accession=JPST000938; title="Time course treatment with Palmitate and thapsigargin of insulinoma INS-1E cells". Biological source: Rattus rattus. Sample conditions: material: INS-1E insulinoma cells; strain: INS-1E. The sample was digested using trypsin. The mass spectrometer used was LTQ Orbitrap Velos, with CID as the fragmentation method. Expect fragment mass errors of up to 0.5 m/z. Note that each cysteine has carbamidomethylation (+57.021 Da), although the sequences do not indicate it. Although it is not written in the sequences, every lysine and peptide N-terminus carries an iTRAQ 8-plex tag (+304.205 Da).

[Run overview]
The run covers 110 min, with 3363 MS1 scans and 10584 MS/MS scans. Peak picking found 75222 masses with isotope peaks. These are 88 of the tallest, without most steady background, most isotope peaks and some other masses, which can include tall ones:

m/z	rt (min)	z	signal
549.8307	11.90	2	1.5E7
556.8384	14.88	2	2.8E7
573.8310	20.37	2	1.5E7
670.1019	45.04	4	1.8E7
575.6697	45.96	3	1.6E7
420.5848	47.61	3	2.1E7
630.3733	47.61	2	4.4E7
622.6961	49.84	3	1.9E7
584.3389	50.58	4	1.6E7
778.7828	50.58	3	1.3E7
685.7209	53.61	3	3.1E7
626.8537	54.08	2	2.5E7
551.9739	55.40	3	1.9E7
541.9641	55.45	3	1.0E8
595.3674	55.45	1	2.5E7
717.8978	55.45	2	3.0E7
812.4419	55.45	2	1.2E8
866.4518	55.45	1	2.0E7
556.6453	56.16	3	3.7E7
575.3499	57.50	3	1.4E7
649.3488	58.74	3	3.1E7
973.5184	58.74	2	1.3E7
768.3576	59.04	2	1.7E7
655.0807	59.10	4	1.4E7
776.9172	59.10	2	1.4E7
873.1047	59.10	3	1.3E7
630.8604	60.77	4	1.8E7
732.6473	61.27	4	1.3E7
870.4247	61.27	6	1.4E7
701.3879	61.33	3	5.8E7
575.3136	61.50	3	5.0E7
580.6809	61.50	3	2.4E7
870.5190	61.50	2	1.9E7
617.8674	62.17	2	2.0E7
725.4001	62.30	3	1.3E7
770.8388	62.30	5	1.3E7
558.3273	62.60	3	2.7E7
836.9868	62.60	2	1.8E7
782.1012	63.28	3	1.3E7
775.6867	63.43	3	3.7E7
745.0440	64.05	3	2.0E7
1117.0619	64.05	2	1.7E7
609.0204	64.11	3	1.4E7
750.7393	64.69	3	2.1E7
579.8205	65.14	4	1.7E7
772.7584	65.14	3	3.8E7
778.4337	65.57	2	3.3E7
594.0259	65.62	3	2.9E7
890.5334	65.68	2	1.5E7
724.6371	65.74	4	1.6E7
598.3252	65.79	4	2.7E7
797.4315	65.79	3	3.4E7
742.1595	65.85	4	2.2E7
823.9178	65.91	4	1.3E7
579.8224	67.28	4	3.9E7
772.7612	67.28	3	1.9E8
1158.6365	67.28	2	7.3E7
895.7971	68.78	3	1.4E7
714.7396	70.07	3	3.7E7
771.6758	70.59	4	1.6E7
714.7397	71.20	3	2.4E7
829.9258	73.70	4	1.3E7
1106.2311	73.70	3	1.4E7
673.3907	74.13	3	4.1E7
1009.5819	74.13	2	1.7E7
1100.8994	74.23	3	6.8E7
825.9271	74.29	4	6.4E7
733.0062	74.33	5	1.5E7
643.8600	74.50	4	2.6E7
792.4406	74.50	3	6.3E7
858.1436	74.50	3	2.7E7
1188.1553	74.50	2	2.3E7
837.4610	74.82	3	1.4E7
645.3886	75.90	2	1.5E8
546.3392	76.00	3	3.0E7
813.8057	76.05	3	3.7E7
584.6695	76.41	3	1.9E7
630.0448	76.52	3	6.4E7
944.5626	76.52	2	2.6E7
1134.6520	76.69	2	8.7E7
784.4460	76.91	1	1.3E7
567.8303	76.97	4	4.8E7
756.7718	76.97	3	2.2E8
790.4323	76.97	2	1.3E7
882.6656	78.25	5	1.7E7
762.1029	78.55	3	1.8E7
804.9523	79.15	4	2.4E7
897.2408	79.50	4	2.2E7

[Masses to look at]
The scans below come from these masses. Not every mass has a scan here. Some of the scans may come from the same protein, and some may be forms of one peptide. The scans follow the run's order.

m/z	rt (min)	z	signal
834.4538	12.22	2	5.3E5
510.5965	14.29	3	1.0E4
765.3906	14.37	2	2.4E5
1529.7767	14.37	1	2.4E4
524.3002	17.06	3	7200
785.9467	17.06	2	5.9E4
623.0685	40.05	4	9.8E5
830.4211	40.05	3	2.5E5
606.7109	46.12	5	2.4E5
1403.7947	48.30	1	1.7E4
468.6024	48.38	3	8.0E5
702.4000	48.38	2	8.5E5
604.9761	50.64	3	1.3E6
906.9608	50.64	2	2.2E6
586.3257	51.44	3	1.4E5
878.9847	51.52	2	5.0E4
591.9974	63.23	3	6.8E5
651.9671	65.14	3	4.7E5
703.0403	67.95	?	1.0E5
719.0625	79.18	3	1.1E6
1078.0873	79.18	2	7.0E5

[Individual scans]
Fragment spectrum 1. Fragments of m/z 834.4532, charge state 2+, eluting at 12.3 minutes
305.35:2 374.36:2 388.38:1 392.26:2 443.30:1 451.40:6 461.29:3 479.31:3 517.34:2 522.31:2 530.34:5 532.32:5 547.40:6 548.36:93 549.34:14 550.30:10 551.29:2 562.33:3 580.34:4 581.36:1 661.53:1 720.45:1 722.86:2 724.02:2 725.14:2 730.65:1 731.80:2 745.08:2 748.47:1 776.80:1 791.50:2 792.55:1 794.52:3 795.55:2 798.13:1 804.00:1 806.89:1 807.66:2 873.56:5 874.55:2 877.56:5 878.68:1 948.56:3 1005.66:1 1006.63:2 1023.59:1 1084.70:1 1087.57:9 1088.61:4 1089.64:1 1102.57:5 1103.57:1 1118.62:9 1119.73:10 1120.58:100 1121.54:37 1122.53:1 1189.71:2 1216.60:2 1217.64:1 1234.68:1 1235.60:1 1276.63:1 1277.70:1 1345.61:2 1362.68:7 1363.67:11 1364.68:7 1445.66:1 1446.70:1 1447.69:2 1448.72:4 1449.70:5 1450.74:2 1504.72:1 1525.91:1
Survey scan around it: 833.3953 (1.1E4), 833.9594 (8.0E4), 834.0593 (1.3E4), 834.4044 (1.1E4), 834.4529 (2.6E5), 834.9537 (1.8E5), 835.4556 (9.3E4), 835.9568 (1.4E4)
Annotation:
b2-H2O: 461.29
b2: 479.31
y2-H2O: 530.34
b3-H2O: 532.32
y2: 548.36
y2 isotope: 549.34
b3: 550.30
b3 isotope: 551.29
y5: 791.50
y5 isotope: 792.55
b6: 877.56
b6 isotope: 878.68
b7: 948.56
b9-H2O: 1102.57
b9-H2O isotope: 1103.57
y8: 1118.62
b9: 1120.58
b9 isotope: 1121.54
Peptide: SSAPTEAGDPK (almost certain)
Protein: Ccdc186 (Ccdc186, A0ABZ3NNW6, Rattus norvegicus)

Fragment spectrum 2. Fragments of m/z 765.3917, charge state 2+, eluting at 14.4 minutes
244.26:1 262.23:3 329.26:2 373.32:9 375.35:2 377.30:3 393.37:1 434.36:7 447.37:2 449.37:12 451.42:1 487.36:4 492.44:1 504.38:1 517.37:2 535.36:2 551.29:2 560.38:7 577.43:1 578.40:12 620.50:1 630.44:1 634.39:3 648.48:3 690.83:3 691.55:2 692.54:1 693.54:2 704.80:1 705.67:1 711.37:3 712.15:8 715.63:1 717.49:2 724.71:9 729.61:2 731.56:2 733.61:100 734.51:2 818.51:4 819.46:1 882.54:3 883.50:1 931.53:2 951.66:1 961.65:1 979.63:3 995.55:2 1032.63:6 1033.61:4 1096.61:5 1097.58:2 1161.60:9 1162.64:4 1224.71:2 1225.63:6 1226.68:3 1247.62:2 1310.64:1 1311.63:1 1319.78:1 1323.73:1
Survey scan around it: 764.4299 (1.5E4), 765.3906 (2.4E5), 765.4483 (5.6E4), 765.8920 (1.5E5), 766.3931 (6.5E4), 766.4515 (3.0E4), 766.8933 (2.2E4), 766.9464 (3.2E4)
Annotation:
b1: 434.36
b2: 535.36
b3: 648.48
y7: 882.54
y7 isotope: 883.50
b6: 979.63
y9: 1096.61
y9 isotope: 1097.58
Peptide: ETLTTEM[+15.9949]QTR (highly likely)
Protein: SUZ12 polycomb repressive complex 2 subunit (Suz12, A0A8I6AIG5, Rattus norvegicus)

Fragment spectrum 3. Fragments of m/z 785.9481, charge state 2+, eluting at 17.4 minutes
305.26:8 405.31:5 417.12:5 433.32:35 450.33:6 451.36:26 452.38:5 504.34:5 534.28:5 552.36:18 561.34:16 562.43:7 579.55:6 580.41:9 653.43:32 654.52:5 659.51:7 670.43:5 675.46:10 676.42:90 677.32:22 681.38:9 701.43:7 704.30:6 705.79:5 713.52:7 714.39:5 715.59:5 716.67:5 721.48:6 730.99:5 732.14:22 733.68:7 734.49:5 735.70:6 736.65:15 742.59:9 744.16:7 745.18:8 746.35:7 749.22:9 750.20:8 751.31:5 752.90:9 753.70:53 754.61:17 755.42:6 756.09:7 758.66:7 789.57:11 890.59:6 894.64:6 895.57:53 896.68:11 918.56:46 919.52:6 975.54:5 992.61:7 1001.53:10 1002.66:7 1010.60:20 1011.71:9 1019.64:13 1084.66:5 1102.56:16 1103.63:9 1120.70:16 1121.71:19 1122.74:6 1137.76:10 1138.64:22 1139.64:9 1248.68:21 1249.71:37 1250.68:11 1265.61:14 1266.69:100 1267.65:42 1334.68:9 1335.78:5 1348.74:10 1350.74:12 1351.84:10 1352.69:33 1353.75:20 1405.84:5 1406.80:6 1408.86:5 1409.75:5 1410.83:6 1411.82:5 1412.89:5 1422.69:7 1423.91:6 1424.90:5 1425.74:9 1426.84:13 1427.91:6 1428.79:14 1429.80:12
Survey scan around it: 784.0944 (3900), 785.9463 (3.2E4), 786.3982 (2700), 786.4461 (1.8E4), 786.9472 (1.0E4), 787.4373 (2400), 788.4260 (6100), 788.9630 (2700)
Annotation:
a1: 405.31
b1: 433.32
y1: 451.36
y1 isotope: 452.38
y2: 552.36
b2: 561.34
b2 isotope: 562.43
y3: 653.43
y3 isotope: 654.52
b3-NH3: 659.51
b3: 676.42
b3 isotope: 677.32
b4: 789.57
y5: 895.57
y5 isotope: 896.68
b5: 918.56
b5 isotope: 919.52
y6-H2O: 992.61
b6-H2O: 1001.53
y6: 1010.60
y6 isotope: 1011.71
b6: 1019.64
b7-H2O: 1102.56
b7: 1120.70
y7: 1138.64
y7 isotope: 1139.64
Peptide: QQDLETTK (almost certain)
Protein: Gem-interacting protein (Gmip, D3ZA46, Rattus norvegicus)

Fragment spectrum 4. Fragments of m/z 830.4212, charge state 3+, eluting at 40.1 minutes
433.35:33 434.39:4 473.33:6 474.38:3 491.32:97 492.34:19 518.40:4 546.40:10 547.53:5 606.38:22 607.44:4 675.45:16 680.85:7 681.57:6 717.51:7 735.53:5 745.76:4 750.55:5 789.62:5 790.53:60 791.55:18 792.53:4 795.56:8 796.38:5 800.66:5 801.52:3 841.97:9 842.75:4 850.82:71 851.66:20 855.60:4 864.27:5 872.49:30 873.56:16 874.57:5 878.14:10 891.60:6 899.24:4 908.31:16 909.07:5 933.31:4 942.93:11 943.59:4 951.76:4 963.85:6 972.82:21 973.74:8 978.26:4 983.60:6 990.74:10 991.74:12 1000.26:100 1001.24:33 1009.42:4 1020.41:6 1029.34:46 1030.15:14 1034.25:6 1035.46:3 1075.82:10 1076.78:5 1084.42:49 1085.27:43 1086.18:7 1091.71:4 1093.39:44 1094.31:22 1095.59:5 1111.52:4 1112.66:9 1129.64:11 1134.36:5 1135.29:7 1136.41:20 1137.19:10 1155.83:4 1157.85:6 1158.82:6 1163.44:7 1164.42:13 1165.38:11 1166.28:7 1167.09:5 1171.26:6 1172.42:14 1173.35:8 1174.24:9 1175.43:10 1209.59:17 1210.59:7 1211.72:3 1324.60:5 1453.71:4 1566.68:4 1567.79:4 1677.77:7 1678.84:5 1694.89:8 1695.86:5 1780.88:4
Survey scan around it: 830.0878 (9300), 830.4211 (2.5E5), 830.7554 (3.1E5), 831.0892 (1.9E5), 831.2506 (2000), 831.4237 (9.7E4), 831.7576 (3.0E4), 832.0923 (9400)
Annotation:
b1: 433.35
b1 isotope: 434.39
y4-H2O: 473.33
y4: 491.32
y4 isotope: 492.34
a2: 518.40
b2: 546.40
b2 isotope: 547.53
y5: 606.38
y5 isotope: 607.44
b3: 675.45
y6: 735.53
y12 2+: 750.55
b4: 790.53
b4 isotope: 791.55
y14 2+: 850.82
y7: 872.49
b12 2+: 878.14
b5: 891.60
y15 2+: 908.31
b13 2+: 942.93
y16 2+: 972.82
b6: 990.74
b14 2+: 1000.26
y17 2+: 1029.34
b7: 1091.71
y9-H2O: 1111.52
y9: 1129.64
Peptide: QLEDTVTLRQEHEDSTQR (almost certain)
Protein: Serine/threonine-protein kinase MRCK beta (Cdc42bpb, Q7TT49, Rattus norvegicus)

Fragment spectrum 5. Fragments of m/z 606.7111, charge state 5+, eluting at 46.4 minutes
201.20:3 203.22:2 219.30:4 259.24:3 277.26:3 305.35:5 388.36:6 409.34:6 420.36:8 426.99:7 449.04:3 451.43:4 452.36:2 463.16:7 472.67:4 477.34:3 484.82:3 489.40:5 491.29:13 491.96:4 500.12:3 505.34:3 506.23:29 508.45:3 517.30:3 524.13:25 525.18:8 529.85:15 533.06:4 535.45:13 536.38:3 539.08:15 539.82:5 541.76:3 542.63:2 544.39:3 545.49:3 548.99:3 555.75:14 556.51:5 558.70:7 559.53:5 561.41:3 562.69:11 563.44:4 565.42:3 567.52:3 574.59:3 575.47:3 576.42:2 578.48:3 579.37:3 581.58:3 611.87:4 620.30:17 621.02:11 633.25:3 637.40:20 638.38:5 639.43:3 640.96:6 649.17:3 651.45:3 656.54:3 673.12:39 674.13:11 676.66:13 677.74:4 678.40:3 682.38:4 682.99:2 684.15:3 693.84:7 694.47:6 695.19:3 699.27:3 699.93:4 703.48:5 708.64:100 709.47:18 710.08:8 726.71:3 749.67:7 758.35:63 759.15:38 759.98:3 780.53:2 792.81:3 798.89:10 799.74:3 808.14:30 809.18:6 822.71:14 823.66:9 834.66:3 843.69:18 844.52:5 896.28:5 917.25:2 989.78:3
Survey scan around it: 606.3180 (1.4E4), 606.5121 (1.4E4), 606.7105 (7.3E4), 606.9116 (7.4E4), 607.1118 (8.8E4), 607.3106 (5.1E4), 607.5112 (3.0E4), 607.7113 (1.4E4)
Annotation:
b1: 420.36
b3 2+ or y4-NH3: 491.29
b4 2+: 555.75
b5 2+: 620.30
y8 2+: 673.12
y9 2+: 708.64
y10 2+ or b7 2+: 758.35
b8-H2O 2+: 798.89
b8 2+: 808.14
y11 2+: 822.71
b9 2+: 843.69
Peptide: DKEEEM[+15.9949]EVAM[+31.9898]QKIDSMR (about even) or DKEEEM[+15.9949]EVAMQKIDSM[+31.9898]R (less likely)
The peaks do not settle the modification site.
Protein: Serine/threonine-protein kinase MRCK beta (Cdc42bpb, Q7TT49, Rattus norvegicus)

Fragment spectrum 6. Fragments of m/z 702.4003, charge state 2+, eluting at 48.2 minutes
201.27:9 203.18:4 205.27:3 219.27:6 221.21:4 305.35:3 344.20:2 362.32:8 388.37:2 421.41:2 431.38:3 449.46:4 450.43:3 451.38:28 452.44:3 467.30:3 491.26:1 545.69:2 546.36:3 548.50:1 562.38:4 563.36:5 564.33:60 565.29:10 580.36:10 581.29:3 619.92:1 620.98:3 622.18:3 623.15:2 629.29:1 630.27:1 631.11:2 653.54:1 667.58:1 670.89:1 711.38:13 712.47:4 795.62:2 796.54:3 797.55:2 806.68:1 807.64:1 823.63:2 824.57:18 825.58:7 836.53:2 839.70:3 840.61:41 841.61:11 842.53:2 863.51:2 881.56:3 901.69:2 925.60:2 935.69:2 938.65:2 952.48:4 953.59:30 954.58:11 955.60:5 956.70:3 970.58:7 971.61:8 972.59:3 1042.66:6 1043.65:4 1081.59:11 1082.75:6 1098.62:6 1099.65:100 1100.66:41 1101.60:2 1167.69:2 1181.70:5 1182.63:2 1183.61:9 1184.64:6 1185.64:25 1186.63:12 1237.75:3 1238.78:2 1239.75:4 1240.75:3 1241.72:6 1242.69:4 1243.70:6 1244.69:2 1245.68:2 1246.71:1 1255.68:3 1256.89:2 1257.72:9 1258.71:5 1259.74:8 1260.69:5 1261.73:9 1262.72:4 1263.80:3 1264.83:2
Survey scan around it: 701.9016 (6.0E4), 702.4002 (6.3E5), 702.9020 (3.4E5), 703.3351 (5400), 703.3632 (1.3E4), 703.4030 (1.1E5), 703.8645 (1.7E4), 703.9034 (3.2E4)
Annotation:
b1: 362.32
b2-H2O: 431.38
b2: 449.46
y1: 451.38
y1 isotope: 452.44
b3-H2O: 546.36
y2-H2O: 562.38
y2-NH3: 563.36
b3: 564.33
b3 isotope: 565.29
y2: 580.36
y2 isotope: 581.29
b4: 711.38
b4 isotope: 712.47
a5: 796.54
y4-NH3: 823.63
b5: 824.57
b5 isotope: 825.58
y4: 840.61
y4 isotope: 841.61
a6: 925.60
b6: 953.59
b6 isotope: 954.58
y6: 1042.66
y6 isotope: 1043.65
Peptide: GSDFLEK (highly likely)
Protein: Acyl-coenzyme A diphosphatase NUDT19 (Nudt19, Q6AYD9, Rattus norvegicus)

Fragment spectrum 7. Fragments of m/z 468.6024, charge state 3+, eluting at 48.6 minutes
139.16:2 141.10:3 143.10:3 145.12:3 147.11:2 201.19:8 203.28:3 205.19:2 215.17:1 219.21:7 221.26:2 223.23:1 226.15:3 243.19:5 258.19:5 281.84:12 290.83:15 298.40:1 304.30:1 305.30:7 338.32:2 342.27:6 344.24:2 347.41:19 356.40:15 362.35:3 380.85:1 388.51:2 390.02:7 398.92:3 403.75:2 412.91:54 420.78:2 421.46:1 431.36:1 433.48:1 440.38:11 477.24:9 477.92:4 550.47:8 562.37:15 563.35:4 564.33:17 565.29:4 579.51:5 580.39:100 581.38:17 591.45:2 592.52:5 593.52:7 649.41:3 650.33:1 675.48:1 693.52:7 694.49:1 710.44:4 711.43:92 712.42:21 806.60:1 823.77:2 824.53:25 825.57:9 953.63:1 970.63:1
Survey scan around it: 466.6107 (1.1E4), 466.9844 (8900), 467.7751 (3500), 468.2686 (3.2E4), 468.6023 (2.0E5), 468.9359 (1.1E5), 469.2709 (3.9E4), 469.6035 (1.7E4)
Same neutral mass as scan 6, in a different charge state and at about the same time. The peaks in common include that scan's b1, b3, b4, b5 and y2.
Annotation:
y2 2+: 290.83
y3 2+ or b4-H2O 2+: 347.41
b4 2+: 356.40
b1: 362.35
b5 2+: 412.91
b6 2+: 477.24
y2-H2O: 562.37
b3: 564.33
b3 isotope: 565.29
y2: 580.39
y2 isotope: 581.38
y3: 693.52
y3 isotope: 694.49
b4: 711.43
b4 isotope: 712.42
b5: 824.53
b5 isotope: 825.57
Peptide: GSDFLEK (highly likely)
Protein: Acyl-coenzyme A diphosphatase NUDT19 (Nudt19, Q6AYD9, Rattus norvegicus)

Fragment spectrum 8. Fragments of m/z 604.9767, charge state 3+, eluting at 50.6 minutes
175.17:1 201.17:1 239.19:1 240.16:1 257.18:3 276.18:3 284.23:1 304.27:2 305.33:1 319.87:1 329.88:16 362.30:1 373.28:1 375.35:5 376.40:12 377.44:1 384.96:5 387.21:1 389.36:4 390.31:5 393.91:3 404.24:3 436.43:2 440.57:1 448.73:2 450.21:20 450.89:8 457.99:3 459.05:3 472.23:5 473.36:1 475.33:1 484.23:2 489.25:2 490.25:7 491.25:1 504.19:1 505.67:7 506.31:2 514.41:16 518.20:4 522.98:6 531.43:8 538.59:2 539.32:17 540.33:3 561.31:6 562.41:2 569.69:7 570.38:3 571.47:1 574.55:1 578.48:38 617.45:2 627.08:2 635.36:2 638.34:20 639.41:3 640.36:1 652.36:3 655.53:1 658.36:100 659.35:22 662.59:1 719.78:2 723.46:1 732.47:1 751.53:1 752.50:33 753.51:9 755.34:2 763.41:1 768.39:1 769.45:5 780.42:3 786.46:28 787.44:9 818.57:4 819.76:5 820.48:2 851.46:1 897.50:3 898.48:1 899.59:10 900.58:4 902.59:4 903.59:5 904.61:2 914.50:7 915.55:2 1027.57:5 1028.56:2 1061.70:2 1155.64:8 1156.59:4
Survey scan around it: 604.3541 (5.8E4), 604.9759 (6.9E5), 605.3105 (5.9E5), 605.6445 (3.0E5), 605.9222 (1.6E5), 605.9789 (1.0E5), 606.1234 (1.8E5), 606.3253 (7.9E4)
Annotation:
y6 2+: 329.88
y3: 375.35
b1: 376.40
b1 isotope: 377.44
y7 2+: 393.91
b5 2+: 450.21
y8 2+: 457.99
y4-H2O: 472.23
y4-H2O isotope: 473.36
y4: 490.25
y4 isotope: 491.25
b6 2+: 514.41
y9 2+: 531.43
b2: 539.32
b2 isotope: 540.33
y5: 561.31
y5 isotope: 562.41
b7 2+: 578.48
b8 2+: 627.08
y6: 658.36
y6 isotope: 659.35
b4: 752.50
b4 isotope: 753.51
y7-NH3: 769.45
y7: 786.46
y7 isotope: 787.44
y8-NH3: 897.50
y8-NH3 isotope: 898.48
b5: 899.59
b5 isotope: 900.58
y8: 914.50
y8 isotope: 915.55
b6: 1027.57
b6 isotope: 1028.56
b7: 1155.64
b7 isotope: 1156.59
Peptide: AYVNFQQPADAER (almost certain)
Protein: Polyadenylate-binding protein 1 (Pabpc1, Q9EPH8, Rattus norvegicus)

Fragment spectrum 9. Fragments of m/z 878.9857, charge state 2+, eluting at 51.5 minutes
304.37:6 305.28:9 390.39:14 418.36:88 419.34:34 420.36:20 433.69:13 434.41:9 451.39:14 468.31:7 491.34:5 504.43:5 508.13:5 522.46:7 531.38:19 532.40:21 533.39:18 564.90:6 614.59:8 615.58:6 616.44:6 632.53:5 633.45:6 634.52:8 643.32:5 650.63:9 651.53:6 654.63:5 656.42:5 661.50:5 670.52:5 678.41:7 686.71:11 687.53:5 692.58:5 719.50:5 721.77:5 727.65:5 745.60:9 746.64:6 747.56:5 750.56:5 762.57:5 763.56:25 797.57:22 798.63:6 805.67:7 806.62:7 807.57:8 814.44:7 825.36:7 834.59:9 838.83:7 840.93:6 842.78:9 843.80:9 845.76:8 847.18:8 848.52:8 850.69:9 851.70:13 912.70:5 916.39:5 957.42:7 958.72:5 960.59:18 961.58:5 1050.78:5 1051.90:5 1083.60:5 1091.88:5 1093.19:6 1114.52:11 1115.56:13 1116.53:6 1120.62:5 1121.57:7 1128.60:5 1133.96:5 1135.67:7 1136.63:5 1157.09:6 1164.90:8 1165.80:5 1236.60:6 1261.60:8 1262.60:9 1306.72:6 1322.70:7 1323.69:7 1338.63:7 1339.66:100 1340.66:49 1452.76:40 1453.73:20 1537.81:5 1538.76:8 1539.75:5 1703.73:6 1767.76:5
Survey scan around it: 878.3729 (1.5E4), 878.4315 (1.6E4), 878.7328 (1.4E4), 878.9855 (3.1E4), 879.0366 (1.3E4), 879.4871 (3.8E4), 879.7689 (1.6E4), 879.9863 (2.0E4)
Annotation:
a1: 390.39
b1: 418.36
b1 isotope: 419.34
y1-NH3: 434.41
y1: 451.39
y2-H2O: 504.43
y2: 522.46
y7 2+: 564.90
y3-H2O: 632.53
y3-NH3: 633.45
y3: 650.63
y9 2+: 670.52
y4: 797.57
y4 isotope: 798.63
y5: 912.70
b6: 960.59
b6 isotope: 961.58
y7: 1128.60
b9: 1306.72
y9-NH3: 1322.70
y9-NH3 isotope: 1323.69
y9: 1339.66
y9 isotope: 1340.66
Peptide: LPNSEDFQAK (almost certain)
Protein: Similar to UV radiation resistance associated, isoform CRA_d (Uvrag, A6I6F4, Rattus norvegicus)

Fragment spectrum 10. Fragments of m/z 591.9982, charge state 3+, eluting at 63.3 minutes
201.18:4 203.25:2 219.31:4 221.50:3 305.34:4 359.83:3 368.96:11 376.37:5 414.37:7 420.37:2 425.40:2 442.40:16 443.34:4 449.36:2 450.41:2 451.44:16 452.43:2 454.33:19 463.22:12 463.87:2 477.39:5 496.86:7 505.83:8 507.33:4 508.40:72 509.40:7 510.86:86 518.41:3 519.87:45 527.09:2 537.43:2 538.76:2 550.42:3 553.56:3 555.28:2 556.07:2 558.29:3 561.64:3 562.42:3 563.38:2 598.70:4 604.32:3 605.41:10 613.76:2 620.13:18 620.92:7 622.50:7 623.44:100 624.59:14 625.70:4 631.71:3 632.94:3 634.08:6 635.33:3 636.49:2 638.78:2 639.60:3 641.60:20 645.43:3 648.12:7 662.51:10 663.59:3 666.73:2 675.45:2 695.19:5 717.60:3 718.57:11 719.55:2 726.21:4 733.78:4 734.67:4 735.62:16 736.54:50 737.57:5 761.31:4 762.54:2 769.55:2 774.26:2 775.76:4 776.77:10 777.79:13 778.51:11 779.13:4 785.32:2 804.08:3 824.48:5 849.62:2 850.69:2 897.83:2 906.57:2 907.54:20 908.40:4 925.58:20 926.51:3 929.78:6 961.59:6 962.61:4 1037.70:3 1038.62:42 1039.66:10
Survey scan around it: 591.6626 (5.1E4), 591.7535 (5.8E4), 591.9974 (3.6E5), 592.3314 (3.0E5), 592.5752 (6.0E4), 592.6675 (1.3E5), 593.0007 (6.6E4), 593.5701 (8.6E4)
Annotation:
y4 2+: 368.96
b1: 376.37
a2: 449.36
y1: 451.44
y1 isotope: 452.43
b5-H2O 2+: 454.33
b5 2+: 463.22
b2: 477.39
y2: 508.40
y2 isotope: 509.40
b6-H2O 2+: 510.86
b6 2+: 519.87
y3-H2O: 605.41
y3: 623.44
y3 isotope: 624.59
b9 2+: 662.51
y4-H2O: 718.57
y4: 736.54
y4 isotope: 737.57
b4: 824.48
y5: 849.62
b5-H2O: 907.54
b5-H2O isotope: 908.40
b5: 925.58
b5 isotope: 926.51
b6: 1038.62
b6 isotope: 1039.66
Peptide: ATW[+31.9898]ETILDGK (more likely than not)
Protein: SUZ12 polycomb repressive complex 2 subunit (Suz12, A0A8I6AIG5, Rattus norvegicus), if the peptide is right

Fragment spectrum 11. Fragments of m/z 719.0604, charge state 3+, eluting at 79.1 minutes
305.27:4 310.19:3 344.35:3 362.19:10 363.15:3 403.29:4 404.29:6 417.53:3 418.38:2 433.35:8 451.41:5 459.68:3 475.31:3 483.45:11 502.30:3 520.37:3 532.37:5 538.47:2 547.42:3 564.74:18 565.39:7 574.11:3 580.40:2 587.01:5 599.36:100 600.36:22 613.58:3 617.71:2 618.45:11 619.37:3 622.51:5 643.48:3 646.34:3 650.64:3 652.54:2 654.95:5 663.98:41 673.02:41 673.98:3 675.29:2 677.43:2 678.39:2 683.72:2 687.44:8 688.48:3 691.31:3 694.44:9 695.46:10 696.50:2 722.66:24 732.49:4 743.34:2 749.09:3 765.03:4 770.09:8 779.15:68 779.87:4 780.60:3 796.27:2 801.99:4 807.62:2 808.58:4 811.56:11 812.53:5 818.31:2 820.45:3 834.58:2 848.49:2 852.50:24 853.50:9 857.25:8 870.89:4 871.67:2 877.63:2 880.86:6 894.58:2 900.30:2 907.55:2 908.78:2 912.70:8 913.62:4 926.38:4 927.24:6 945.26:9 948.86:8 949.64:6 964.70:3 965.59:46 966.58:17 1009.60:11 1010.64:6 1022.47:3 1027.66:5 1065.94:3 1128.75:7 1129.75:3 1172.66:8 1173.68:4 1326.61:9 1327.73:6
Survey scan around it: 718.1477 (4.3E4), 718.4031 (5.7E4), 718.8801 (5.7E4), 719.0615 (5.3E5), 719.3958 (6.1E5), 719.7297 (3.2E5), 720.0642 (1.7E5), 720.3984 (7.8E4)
Annotation:
y3: 403.29
b1: 433.35
b6 2+: 483.45
y4: 502.30
b2: 547.42
y5: 599.36
b3: 618.45
b3 isotope: 619.37
y11 2+: 652.54
b9-H2O 2+: 663.98
b9 2+: 673.02
b4-H2O: 687.44
y6-H2O: 694.44
y6-NH3: 695.46
y6-NH3 isotope: 696.50
b10 2+: 722.66
b11 2+: 779.15
y7: 811.56
y7 isotope: 812.53
b5: 852.50
b5 isotope: 853.50
y8: 912.70
y8 isotope: 913.62
b6: 965.59
b6 isotope: 966.58
y9-H2O: 1009.60
y9: 1027.66
y10-H2O: 1172.66
Peptide: QNASFLYDTVLPVVER (almost certain)
Protein: Exocyst complex component 8 (Exoc8, O54924, Rattus norvegicus)

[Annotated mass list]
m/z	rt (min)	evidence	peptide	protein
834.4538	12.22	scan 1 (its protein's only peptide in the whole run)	SSAPTEAGDPK	Ccdc186 (rests on one peptide)
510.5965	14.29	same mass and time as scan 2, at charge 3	ETLTTEM[+15.9949]QTR	Suz12
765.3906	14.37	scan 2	ETLTTEM[+15.9949]QTR	Suz12
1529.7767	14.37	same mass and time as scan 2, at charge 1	ETLTTEM[+15.9949]QTR	Suz12
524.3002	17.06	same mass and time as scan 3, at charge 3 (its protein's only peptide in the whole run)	QQDLETTK	Gmip (rests on one peptide)
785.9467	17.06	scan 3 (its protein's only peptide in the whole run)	QQDLETTK	Gmip (rests on one peptide)
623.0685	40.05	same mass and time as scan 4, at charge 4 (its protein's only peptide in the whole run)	QLEDTVTLRQEHEDSTQR	Cdc42bpb (rests on one peptide)
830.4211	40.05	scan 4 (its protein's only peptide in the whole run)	QLEDTVTLRQEHEDSTQR	Cdc42bpb (rests on one peptide)
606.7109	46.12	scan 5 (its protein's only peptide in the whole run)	DKEEEM[+15.9949]EVAM[+31.9898]QKIDSMR (site uncertain)	Cdc42bpb (rests on one peptide)
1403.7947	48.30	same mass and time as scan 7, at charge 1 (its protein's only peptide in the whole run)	GSDFLEK	Nudt19 (rests on one peptide)
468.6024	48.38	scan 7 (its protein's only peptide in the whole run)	GSDFLEK	Nudt19 (rests on one peptide)
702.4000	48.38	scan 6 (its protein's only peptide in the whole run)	GSDFLEK	Nudt19 (rests on one peptide)
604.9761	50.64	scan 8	AYVNFQQPADAER	Pabpc1
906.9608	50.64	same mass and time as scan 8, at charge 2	AYVNFQQPADAER	Pabpc1
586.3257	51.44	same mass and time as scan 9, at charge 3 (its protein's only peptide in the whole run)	LPNSEDFQAK	Uvrag (rests on one peptide)
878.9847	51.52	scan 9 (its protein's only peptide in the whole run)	LPNSEDFQAK	Uvrag (rests on one peptide)
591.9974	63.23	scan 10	ATW[+31.9898]ETILDGK (uncertain)	Suz12, if the peptide is right
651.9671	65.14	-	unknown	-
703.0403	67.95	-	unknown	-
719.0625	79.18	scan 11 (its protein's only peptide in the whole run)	QNASFLYDTVLPVVER	Exoc8 (rests on one peptide)
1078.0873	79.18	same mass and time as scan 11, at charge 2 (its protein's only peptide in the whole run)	QNASFLYDTVLPVVER	Exoc8 (rests on one peptide)

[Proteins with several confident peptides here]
- Scans 4 and 5: 2 peptides of Serine/threonine-protein kinase MRCK beta (Cdc42bpb, Q7TT49, Rattus norvegicus). These scans cover residues 510-527 and 600-616 of its 1713 residues.